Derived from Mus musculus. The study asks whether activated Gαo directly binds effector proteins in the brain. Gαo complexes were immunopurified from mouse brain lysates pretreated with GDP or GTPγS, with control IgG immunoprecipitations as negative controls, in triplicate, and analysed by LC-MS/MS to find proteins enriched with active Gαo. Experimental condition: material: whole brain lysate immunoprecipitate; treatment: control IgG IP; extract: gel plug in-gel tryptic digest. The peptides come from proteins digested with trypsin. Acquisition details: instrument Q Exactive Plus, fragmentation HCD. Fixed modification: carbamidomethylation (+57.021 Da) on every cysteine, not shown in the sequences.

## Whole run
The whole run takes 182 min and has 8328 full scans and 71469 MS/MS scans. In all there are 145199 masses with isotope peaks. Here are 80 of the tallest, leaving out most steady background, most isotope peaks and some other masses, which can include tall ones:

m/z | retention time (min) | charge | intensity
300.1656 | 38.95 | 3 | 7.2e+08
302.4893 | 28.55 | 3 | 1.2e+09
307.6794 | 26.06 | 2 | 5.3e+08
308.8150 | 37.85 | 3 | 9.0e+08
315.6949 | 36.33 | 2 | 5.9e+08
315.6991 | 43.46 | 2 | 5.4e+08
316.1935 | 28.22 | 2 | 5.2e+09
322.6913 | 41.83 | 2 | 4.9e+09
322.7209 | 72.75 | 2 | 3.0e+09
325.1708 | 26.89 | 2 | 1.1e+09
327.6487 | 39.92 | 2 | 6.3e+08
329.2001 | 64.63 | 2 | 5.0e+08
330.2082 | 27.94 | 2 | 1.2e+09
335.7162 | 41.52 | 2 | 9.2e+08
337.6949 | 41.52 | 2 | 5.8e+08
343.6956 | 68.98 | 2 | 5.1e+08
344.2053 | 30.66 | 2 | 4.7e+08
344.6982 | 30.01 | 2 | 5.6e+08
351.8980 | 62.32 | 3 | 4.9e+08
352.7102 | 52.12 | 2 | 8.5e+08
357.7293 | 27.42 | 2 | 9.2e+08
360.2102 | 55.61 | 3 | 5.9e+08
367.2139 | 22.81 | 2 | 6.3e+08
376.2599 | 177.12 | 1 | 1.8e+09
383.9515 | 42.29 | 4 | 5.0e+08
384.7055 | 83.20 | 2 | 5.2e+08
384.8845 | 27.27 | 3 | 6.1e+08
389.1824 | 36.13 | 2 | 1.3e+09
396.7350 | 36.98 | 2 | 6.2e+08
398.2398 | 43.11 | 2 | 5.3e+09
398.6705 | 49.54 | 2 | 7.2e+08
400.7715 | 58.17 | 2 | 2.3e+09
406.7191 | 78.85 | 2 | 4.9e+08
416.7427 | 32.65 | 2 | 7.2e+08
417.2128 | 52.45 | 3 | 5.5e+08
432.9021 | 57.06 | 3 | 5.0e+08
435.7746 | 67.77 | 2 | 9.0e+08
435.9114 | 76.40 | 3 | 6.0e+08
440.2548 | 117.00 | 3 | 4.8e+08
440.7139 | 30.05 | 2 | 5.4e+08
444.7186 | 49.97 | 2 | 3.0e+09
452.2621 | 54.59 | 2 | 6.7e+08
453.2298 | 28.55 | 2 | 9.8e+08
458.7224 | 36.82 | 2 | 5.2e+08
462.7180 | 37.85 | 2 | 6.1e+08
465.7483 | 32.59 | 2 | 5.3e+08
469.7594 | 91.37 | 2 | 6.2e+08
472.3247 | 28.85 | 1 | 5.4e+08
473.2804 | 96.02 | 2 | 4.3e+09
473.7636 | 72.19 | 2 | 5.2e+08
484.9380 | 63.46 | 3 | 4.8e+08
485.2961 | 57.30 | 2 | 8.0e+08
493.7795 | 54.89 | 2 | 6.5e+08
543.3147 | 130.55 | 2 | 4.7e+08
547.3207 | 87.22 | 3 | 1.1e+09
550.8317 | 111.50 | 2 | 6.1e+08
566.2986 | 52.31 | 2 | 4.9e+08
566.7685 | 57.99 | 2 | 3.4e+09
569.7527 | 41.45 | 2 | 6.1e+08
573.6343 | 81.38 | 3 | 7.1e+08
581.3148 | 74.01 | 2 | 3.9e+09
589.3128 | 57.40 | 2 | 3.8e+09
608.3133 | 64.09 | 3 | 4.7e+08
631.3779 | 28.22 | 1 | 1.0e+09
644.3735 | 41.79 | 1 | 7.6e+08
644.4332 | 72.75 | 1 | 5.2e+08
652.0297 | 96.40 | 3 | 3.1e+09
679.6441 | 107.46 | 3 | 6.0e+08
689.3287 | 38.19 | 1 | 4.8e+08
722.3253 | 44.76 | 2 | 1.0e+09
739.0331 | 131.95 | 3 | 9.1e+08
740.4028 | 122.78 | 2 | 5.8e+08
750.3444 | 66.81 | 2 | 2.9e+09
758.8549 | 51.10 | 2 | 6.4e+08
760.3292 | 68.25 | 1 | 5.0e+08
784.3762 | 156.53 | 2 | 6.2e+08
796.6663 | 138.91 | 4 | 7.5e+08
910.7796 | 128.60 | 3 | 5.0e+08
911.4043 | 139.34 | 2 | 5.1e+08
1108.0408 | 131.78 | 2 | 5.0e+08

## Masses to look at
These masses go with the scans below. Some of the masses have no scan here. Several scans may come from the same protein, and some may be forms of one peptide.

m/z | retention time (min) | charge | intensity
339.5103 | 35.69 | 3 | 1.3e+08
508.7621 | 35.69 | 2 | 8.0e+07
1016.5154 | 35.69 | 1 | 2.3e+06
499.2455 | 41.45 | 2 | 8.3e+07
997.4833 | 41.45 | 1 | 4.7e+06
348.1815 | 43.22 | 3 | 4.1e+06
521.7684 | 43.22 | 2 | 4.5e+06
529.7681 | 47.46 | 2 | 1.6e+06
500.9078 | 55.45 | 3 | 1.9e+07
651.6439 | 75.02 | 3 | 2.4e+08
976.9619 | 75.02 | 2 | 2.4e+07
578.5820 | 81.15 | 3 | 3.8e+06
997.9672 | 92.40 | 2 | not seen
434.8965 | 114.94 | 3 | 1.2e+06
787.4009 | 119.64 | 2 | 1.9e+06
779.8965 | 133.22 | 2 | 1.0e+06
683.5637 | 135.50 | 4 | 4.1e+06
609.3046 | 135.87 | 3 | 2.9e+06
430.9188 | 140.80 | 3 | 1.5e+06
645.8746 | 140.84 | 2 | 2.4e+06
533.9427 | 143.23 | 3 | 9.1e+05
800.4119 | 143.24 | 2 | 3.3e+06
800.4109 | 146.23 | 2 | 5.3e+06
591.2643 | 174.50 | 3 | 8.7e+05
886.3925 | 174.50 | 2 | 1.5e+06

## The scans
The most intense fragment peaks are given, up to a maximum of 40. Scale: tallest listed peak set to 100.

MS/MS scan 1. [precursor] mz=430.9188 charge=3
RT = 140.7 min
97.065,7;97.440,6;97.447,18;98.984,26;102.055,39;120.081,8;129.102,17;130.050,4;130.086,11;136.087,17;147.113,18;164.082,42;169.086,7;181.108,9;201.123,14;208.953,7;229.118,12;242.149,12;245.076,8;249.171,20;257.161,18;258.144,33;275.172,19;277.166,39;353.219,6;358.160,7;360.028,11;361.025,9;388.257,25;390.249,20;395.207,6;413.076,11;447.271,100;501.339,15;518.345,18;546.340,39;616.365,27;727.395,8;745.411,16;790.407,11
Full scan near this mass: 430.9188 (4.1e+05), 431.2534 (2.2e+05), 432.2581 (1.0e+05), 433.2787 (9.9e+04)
Assignments: 147.113 (y1); 275.172 (y2); 388.257 (y3); 501.339 (y4); 616.365 (y5); 745.411 (y6); 164.082 (b1); 277.166 (b2); 390.249 (b3); 447.271 (b4); 546.340 (b5); 790.407 (b7); 129.102 (y1-H2O); 130.086 (y1-NH3); 257.161 (y2-H2O); 258.144 (y2-NH3); 727.395 (y6-H2O); 136.087 (a1); 249.171 (a2); 518.345 (a5); 201.123 (internal VE-CO); 229.118 (internal VE); 242.149 (internal LQ); 245.076 (internal ED); 358.160 (internal EDL); 102.055 (immonium E)
Best match: [Delta:H(2)C(2)]-HLLGVEDLLQK 0.90
Protein: Spectrin beta chain, non-erythrocytic 1 (Sptbn1, Q62261)

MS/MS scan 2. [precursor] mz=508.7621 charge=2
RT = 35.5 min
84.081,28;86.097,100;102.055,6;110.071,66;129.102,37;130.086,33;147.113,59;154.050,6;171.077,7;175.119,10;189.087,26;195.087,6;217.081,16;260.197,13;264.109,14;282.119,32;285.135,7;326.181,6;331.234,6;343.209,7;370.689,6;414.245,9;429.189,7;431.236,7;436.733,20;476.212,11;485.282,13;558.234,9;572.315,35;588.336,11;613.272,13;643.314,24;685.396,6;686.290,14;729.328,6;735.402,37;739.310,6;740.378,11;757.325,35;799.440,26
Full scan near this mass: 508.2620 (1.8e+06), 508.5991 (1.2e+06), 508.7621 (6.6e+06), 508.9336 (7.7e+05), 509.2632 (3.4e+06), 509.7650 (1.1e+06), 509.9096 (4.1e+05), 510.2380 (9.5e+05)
Assignments: 147.113 (y1); 260.197 (y2); 331.234 (y3); 588.336 (y5); 735.402 (y6); 436.733 (y7++); 282.119 (b3); 429.189 (b4); 558.234 (b5); 686.290 (b6); 757.325 (b7); 129.102 (y1-H2O); 130.086 (y1-NH3); 264.109 (b3-H2O); 739.310 (b7-H2O); 729.328 (a7); 195.087 (internal GH); 285.135 (internal HF); 476.212 (internal FEQA); 84.081 (immonium K-NH3); 86.097 (immonium L/I); 102.055 (immonium E); 110.071 (immonium H)
Best match: SGHFEQAIK 0.99
Protein: Spectrin beta chain, non-erythrocytic 1 (Sptbn1, Q62261)

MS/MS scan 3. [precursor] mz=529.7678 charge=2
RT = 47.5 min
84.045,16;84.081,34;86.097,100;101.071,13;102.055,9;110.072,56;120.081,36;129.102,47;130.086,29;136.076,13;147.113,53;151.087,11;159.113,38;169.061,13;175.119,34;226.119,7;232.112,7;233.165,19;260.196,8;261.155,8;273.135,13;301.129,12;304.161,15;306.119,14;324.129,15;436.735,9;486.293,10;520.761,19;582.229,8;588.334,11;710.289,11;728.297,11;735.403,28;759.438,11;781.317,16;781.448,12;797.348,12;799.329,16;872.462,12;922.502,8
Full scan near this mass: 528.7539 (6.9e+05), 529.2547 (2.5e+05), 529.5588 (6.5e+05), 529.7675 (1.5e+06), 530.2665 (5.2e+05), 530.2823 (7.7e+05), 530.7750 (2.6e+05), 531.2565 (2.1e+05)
Relative to scan 2, this peptide measures about 42.01 Da heavier. Recurring here: that scan's y1, y2, y5, y6 and y7++. Moved by the same mass: that scan's b3 to 324.129, b6 to 728.297, b7 to 799.329.
Assignments: 147.113 (y1); 260.196 (y2); 588.334 (y5); 735.403 (y6); 872.462 (y7); 436.735 (y7++); 324.129 (b3); 728.297 (b6); 799.329 (b7); 129.102 (y1-H2O); 130.086 (y1-NH3); 169.061 (b2-H2O); 306.119 (b3-H2O); 582.229 (b5-H2O); 710.289 (b6-H2O); 102.055 (a1); 520.761 (p-H2O++); 84.045 (immonium E-H2O); 84.081 (immonium K-NH3); 86.097 (immonium L/I); 101.071 (immonium Q); 110.072 (immonium H); 120.081 (immonium F)
Best match: [Acetyl]-SGHFEQAIK 0.85
Protein: Spectrin beta chain, non-erythrocytic 1 (Sptbn1, Q62261)

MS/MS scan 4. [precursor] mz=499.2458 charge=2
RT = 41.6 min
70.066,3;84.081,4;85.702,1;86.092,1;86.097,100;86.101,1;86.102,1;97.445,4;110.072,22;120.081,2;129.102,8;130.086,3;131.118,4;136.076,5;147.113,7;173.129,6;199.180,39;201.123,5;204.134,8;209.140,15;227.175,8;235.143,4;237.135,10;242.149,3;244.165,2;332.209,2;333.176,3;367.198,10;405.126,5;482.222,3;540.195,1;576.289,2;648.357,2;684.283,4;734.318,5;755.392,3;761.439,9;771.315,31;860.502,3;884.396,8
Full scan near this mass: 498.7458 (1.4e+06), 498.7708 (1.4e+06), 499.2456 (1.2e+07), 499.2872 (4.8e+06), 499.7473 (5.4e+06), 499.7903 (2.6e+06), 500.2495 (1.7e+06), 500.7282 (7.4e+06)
Assignments: 147.113 (y1); 204.134 (y2); 367.198 (y3); 482.222 (y4); 684.283 (y6); 771.315 (y7); 884.396 (y8); 227.175 (b2); 129.102 (y1-H2O); 130.086 (y1-NH3); 199.180 (a2); 173.129 (internal LS-CO); 201.123 (internal LS); 405.126 (internal SSDD); 84.081 (immonium K-NH3); 86.097 (immonium L/I); 136.076 (immonium Y)
Best match: ILSSDDYGK 0.99
Protein: Spectrin beta chain, non-erythrocytic 1 (Sptbn1, Q62261)

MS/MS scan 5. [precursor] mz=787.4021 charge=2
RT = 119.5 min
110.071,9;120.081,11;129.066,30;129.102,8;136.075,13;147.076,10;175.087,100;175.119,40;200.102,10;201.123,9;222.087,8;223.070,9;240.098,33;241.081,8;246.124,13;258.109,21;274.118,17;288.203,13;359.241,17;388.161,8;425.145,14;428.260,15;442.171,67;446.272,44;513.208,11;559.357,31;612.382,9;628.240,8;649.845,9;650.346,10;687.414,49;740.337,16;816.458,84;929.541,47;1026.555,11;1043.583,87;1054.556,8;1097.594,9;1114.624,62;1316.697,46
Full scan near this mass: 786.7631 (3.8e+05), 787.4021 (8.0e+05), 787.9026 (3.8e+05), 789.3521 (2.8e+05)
Assignments: 175.119 (y1); 288.203 (y2); 359.241 (y3); 446.272 (y4); 559.357 (y5); 687.414 (y6); 816.458 (y7); 929.541 (y8); 1043.583 (y9); 1114.624 (y10); 1316.697 (y11); 258.109 (b2); 428.260 (y4-H2O); 1026.555 (y9-NH3); 1097.594 (y10-NH3); 649.845 (y11-H2O++); 240.098 (b2-H2O); 241.081 (b2-NH3); 442.171 (b3-H2O); 513.208 (b4-H2O); 628.240 (b5-NH3); 740.337 (b6-H2O); 201.123 (internal LS); 246.124 (internal W[Oxidation]A-CO); 274.118 (internal W[Oxidation]A); 388.161 (internal W[Oxidation]AN); 650.346 (y11-H2O++ isotope)
Best match: EQW[Oxidation]ANLEQLSAIR 0.90
Protein: Spectrin beta chain, non-erythrocytic 1 (Sptbn1, Q62261)

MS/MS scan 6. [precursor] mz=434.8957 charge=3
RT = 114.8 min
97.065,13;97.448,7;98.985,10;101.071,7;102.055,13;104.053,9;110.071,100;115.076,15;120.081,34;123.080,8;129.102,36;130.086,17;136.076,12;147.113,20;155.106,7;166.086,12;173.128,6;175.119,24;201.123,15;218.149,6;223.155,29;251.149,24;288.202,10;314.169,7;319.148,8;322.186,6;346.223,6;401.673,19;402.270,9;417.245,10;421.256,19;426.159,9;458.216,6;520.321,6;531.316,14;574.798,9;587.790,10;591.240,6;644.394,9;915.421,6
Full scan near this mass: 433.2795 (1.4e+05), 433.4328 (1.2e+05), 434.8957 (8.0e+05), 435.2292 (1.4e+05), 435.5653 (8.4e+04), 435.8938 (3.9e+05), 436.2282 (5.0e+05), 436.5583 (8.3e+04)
Assignments: 147.113 (y1); 251.149 (b2); 421.256 (b4); 520.321 (b5); 401.673 (b7++); 915.421 (b8); 458.216 (b8++); 129.102 (y1-H2O); 130.086 (y1-NH3); 319.148 (y5-NH3++); 574.798 (y10-NH3++); 346.223 (b3-H2O); 223.155 (a2); 101.071 (immonium Q); 102.055 (immonium E); 110.071 (immonium H)
Best match: HLLGVEDLLQK, carrying a calcium ion in place of two protons (+37.947 Da) at an undetermined site 0.90
Protein: Spectrin beta chain, non-erythrocytic 1 (Sptbn1, Q62261)

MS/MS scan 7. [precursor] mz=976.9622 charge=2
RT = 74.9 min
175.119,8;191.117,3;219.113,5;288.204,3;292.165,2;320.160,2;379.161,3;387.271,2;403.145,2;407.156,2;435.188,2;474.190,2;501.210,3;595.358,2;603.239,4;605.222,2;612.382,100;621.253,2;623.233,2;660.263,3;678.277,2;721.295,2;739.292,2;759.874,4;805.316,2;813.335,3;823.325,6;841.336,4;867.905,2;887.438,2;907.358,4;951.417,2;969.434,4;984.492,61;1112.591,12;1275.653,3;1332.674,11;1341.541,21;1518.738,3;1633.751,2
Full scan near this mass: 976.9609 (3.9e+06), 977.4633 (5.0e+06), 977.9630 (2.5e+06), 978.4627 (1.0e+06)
Assignments: 175.119 (y1); 288.204 (y2); 387.271 (y3); 612.382 (y5); 887.438 (y7); 984.492 (y8); 1112.591 (y9); 1275.653 (y10); 1332.674 (y11); 1518.738 (y13); 759.874 (y13++); 1633.751 (y14); 867.905 (y15++); 219.113 (b2); 320.160 (b3); 435.188 (b4); 621.253 (b6); 678.277 (b7); 841.336 (b8); 969.434 (b9); 1341.541 (b12); 595.358 (y5-NH3); 603.239 (b6-H2O); 660.263 (b7-H2O); 823.325 (b8-H2O); 951.417 (b9-H2O); 191.117 (a2); 292.165 (a3); 813.335 (a8); 403.145 (internal TDGE); 407.156 (internal GEGY); 501.210 (internal KPCD)
Best match: FATDGEGYKPCDPQVIR 0.99
Protein: Spectrin beta chain, non-erythrocytic 1 (Sptbn1, Q62261)

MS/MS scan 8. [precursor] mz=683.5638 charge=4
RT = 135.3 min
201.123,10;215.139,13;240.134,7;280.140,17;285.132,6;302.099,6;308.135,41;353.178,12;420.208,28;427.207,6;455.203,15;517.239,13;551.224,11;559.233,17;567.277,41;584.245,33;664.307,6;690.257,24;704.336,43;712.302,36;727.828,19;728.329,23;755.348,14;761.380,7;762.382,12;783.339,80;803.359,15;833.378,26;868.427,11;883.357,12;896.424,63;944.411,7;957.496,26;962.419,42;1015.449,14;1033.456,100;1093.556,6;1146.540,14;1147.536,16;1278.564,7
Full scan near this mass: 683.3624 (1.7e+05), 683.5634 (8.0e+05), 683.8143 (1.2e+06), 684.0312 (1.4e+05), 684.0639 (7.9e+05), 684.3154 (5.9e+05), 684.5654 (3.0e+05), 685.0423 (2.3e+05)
Assignments: 420.208 (y4); 567.277 (y5); 704.336 (y6); 833.378 (y7); 962.419 (y8); 1033.456 (y9); 1146.540 (y10); 308.135 (b3); 455.203 (b4); 584.245 (b5); 712.302 (b6); 783.339 (b7); 896.424 (b8); 727.828 (b13++); 944.411 (y8-H2O); 1015.449 (y9-H2O); 280.140 (a3); 427.207 (a4); 755.348 (a7); 868.427 (a8); 285.132 (internal HF); 302.099 (internal GED); 728.329 (b13++ isotope); 1147.536 (y10 isotope)
Best match: [Delta:H(2)C(2)]-SGHFEQAIKEGEDMIAEEHFGSEK 0.90
Protein: Spectrin beta chain, non-erythrocytic 1 (Sptbn1, Q62261)

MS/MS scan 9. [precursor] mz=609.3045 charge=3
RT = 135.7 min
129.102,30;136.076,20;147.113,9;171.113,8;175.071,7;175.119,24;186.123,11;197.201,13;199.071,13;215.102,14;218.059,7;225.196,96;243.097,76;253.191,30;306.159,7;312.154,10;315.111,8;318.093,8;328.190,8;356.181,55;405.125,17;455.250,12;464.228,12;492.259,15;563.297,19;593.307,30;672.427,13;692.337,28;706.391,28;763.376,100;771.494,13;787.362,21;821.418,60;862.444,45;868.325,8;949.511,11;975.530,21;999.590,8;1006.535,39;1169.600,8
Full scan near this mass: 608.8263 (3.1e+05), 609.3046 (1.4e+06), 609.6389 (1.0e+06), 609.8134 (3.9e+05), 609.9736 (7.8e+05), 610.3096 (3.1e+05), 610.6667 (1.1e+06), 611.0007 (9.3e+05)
Assignments: 175.119 (y1); 306.159 (y2); 492.259 (y4); 593.307 (y5); 706.391 (y6); 821.418 (y7); 949.511 (y8); 1006.535 (y9); 1169.600 (y10); 787.362 (y14++); 253.191 (b2); 225.196 (a2); 175.071 (internal SS); 186.123 (internal GK); 318.093 (internal SDD); 405.125 (internal SSDD); 136.076 (immonium Y)
Best match: [Delta:H(2)C(2)]-ILSSDDYGKDLTSVMR 0.80
Protein: Spectrin beta chain, non-erythrocytic 1 (Sptbn1, Q62261), if the peptide is right

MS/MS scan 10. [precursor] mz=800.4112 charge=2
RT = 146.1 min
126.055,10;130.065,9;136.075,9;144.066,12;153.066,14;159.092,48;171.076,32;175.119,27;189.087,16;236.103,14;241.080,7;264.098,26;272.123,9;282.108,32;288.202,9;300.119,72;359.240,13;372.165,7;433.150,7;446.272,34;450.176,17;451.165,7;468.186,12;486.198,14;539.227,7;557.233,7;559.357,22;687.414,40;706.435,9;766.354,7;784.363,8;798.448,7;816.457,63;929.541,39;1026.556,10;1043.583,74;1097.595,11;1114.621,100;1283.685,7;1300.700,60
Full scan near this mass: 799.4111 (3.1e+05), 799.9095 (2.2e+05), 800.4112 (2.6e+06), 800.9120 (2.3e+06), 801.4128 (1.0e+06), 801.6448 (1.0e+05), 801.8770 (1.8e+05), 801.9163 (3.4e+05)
Compared with scan 5, the neutral mass is about 26.02 Da heavier. Recurring here: scan 5's y3, y4, y5, y6, y7, y8, y9 and y10.
Assignments: 175.119 (y1); 288.202 (y2); 359.240 (y3); 446.272 (y4); 559.357 (y5); 687.414 (y6); 816.457 (y7); 929.541 (y8); 1043.583 (y9); 1114.621 (y10); 1300.700 (y11); 300.119 (b2); 486.198 (b3); 557.233 (b4); 784.363 (b6); 798.448 (y7-H2O); 1026.556 (y9-NH3); 1097.595 (y10-NH3); 1283.685 (y11-NH3); 282.108 (b2-H2O); 468.186 (b3-H2O); 539.227 (b4-H2O); 766.354 (b6-H2O); 144.066 (a1); 272.123 (a2); 372.165 (internal WAN); 159.092 (immonium W)
Best match: [Acetyl]-EQWANLEQLSAIR 0.80
Protein: Spectrin beta chain, non-erythrocytic 1 (Sptbn1, Q62261), if the peptide is right

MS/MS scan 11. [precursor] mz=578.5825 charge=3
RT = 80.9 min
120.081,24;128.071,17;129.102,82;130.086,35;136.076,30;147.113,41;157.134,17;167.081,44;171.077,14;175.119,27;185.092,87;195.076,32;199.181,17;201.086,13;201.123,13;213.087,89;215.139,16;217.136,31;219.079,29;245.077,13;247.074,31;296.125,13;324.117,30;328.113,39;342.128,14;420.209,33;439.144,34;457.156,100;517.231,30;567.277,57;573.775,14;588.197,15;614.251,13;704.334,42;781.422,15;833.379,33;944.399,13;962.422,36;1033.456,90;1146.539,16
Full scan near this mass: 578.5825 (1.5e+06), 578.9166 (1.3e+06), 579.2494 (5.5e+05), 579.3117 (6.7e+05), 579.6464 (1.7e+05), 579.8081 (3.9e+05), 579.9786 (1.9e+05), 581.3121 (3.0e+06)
Relative to scan 8, this peptide measures about 997.50 Da lighter. Shared peaks include that scan's y4, y5, y6, y7, y8, y9 and y10.
Assignments: 147.113 (y1); 420.209 (y4); 567.277 (y5); 704.334 (y6); 833.379 (y7); 962.422 (y8); 1033.456 (y9); 517.231 (y9++); 1146.539 (y10); 573.775 (y10++); 213.087 (b2); 342.128 (b3); 457.156 (b4); 588.197 (b5); 129.102 (y1-H2O); 130.086 (y1-NH3); 195.076 (b2-H2O); 324.117 (b3-H2O); 439.144 (b4-H2O); 128.071 (a1); 185.092 (a2); 201.086 (internal AE); 219.079 (internal DM-CO); 245.077 (internal ED); 247.074 (internal DM); 120.081 (immonium F)
Best match: [Delta:H(2)C(2)]-EGEDMIAEEHFGSEK 0.90
Protein: Spectrin beta chain, non-erythrocytic 1 (Sptbn1, Q62261)

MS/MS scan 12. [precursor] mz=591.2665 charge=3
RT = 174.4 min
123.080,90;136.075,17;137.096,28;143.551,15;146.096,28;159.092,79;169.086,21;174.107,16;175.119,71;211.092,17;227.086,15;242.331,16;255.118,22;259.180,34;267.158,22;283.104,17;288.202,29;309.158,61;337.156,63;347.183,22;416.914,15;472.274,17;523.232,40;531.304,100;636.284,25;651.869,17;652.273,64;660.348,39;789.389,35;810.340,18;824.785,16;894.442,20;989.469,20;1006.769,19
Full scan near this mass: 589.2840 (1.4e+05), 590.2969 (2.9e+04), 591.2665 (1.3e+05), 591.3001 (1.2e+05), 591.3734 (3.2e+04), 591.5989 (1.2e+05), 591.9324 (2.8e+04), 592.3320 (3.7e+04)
Assignments: 175.119 (y1); 288.202 (y2); 531.304 (y4); 660.348 (y5); 789.389 (y6); 989.469 (y8); 337.156 (b2); 523.232 (b3); 652.273 (b4); 309.158 (a2); 159.092 (immonium W)
Best match: [Acetyl]-FFWEMAEEEGWIR 0.90
Protein: Spectrin beta chain, non-erythrocytic 1 (Sptbn1, Q62261)

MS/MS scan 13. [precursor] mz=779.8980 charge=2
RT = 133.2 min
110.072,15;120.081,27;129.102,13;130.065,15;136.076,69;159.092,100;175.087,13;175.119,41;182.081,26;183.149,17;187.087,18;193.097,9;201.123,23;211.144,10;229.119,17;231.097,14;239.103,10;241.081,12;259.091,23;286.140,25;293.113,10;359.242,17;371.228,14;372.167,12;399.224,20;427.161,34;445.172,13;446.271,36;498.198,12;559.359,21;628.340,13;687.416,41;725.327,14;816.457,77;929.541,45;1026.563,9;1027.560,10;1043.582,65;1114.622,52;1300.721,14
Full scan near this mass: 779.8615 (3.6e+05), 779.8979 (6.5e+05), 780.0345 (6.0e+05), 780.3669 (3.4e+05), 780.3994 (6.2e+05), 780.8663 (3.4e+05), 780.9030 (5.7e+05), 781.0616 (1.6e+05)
Relative to scan 5, this peptide measures about 15.01 Da lighter. The peaks in common include scan 5's y3, y4, y5, y6, y7, y8, y9 and y10.
Assignments: 175.119 (y1); 359.242 (y3); 446.271 (y4); 559.359 (y5); 687.416 (y6); 816.457 (y7); 929.541 (y8); 1043.582 (y9); 1114.622 (y10); 259.091 (b2); 445.172 (b3); 1026.563 (y9-NH3); 241.081 (b2-H2O); 427.161 (b3-H2O); 498.198 (b4-H2O); 725.327 (b6-H2O); 231.097 (a2); 201.123 (internal LS); 372.167 (internal WAN); 159.092 (immonium W); 1027.560 (y9-NH3 isotope)
Best match: EQ[Deamidated]WANLEQLSAIR 0.98
Protein: Spectrin beta chain, non-erythrocytic 1 (Sptbn1, Q62261)

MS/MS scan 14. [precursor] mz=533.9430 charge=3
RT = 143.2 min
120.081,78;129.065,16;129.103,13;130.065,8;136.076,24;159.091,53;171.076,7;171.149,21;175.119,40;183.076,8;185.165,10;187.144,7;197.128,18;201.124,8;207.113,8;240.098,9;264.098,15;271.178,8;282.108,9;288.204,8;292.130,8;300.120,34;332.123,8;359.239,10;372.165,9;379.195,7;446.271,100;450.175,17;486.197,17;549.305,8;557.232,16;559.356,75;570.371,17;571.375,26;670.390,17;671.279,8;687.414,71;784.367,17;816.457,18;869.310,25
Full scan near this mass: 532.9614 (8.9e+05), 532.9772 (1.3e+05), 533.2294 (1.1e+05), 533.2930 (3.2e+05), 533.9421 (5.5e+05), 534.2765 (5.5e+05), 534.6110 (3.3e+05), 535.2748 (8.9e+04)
Against scan 5, the neutral mass is about 26.02 Da heavier. The peaks in common include that scan's y1, y2, y3, y4, y5, y6 and y7.
Assignments: 175.119 (y1); 288.204 (y2); 359.239 (y3); 446.271 (y4); 559.356 (y5); 687.414 (y6); 816.457 (y7); 300.120 (b2); 486.197 (b3); 557.232 (b4); 671.279 (b5); 784.367 (b6); 271.178 (y2-NH3); 670.390 (y6-NH3); 549.305 (y10-NH3++); 282.108 (b2-H2O); 201.124 (internal LS); 372.165 (internal WAN); 159.091 (immonium W)
Best match: [Acetyl]-EQWANLEQLSAIR 0.90
Protein: Spectrin beta chain, non-erythrocytic 1 (Sptbn1, Q62261)

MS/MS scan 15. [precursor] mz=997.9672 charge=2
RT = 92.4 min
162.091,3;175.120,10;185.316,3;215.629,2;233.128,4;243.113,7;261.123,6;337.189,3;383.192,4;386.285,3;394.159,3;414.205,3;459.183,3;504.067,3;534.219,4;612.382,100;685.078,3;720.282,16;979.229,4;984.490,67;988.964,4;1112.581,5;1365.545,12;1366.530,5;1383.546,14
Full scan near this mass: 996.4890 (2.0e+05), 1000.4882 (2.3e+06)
Assignments: 175.120 (y1); 612.382 (y5); 984.490 (y8); 1112.581 (y9); 261.123 (b2); 534.219 (b5); 720.282 (b7); 1383.546 (b12); 243.113 (b2-H2O); 459.183 (b4-H2O); 1365.545 (b12-H2O); 1366.530 (b12-NH3); 162.091 (a1); 233.128 (a2); 988.964 (p-H2O++)
Best match: [Acetyl]-FATDGEGYKPCDPQVIR 0.40
Protein: Spectrin beta chain, non-erythrocytic 1 (Sptbn1, Q62261), if the peptide is right

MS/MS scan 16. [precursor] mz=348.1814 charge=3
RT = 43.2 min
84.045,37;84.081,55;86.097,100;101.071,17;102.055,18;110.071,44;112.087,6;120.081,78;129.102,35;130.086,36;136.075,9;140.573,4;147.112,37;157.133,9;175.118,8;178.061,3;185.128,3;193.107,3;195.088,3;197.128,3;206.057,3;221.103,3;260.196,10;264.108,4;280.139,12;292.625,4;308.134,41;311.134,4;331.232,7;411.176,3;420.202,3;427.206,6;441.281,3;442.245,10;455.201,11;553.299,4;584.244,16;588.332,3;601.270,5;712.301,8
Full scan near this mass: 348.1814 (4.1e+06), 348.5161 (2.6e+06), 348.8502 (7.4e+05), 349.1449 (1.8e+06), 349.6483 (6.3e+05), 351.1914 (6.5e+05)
Compared with scan 2, the neutral mass is about 26.01 Da heavier. Shared peaks include that scan's y1, y2, y3 and y5. Shifted by that mass: that scan's b3 to 308.134, b4 to 455.201, b5 to 584.244, b6 to 712.301.
Assignments: 147.112 (y1); 260.196 (y2); 331.232 (y3); 588.332 (y5); 308.134 (b3); 455.201 (b4); 584.244 (b5); 292.625 (b5++); 712.301 (b6); 129.102 (y1-H2O); 130.086 (y1-NH3); 441.281 (y4-H2O); 280.139 (a3); 427.206 (a4); 157.133 (internal AI-CO); 185.128 (internal AI); 195.088 (internal GH); 84.045 (immonium E-H2O); 84.081 (immonium K-NH3); 86.097 (immonium L/I); 101.071 (immonium Q); 102.055 (immonium E); 110.071 (immonium H); 120.081 (immonium F)
Best match: [Delta:H(2)C(2)]-SGHFEQAIK 0.85
Protein: Spectrin beta chain, non-erythrocytic 1 (Sptbn1, Q62261)

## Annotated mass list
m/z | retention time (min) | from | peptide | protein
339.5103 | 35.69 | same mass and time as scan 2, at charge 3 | SGHFEQAIK | Sptbn1
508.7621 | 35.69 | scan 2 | SGHFEQAIK | Sptbn1
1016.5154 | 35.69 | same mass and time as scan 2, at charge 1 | SGHFEQAIK | Sptbn1
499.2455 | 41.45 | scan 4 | ILSSDDYGK | Sptbn1
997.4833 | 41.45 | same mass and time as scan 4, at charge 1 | ILSSDDYGK | Sptbn1
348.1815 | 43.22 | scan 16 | [Delta:H(2)C(2)]-SGHFEQAIK | Sptbn1
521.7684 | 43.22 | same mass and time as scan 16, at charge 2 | [Delta:H(2)C(2)]-SGHFEQAIK | Sptbn1
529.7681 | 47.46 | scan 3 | [Acetyl]-SGHFEQAIK | Sptbn1
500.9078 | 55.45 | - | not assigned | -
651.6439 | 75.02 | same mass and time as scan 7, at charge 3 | FATDGEGYKPCDPQVIR | Sptbn1
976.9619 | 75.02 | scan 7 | FATDGEGYKPCDPQVIR | Sptbn1
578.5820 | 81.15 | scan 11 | [Delta:H(2)C(2)]-EGEDMIAEEHFGSEK | Sptbn1
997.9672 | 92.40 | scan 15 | [Acetyl]-FATDGEGYKPCDPQVIR (only a guess) | Sptbn1, if the peptide is right
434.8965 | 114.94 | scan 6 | HLLGVEDLLQK, carrying a calcium ion in place of two protons (+37.947 Da) at an undetermined site | Sptbn1
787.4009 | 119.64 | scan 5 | EQW[Oxidation]ANLEQLSAIR | Sptbn1
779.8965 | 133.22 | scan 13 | EQ[Deamidated]WANLEQLSAIR | Sptbn1
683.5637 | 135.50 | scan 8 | [Delta:H(2)C(2)]-SGHFEQAIKEGEDMIAEEHFGSEK | Sptbn1
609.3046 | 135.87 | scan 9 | [Delta:H(2)C(2)]-ILSSDDYGKDLTSVMR (uncertain) | Sptbn1, if the peptide is right
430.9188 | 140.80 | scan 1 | [Delta:H(2)C(2)]-HLLGVEDLLQK | Sptbn1
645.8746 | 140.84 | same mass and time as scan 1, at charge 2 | [Delta:H(2)C(2)]-HLLGVEDLLQK | Sptbn1
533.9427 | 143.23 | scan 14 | [Acetyl]-EQWANLEQLSAIR | Sptbn1
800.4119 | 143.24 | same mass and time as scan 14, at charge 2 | [Acetyl]-EQWANLEQLSAIR | Sptbn1
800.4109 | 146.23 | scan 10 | [Acetyl]-EQWANLEQLSAIR (uncertain) | Sptbn1, if the peptide is right
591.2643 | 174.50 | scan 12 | [Acetyl]-FFWEMAEEEGWIR | Sptbn1
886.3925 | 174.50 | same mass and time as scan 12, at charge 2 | [Acetyl]-FFWEMAEEEGWIR | Sptbn1

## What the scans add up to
- Scans 1, 2, 3, 4, 5, 6, 7, 8, 11, 12, 13, 14 and 16: 8 peptides of Spectrin beta chain, non-erythrocytic 1 (Sptbn1, Q62261). These scans cover residues 559-569, 594-610, 643-655, 660-668, 691-714 and 724-736 of its 2363 residues. Scans 9, 10 and 15 may belong here too.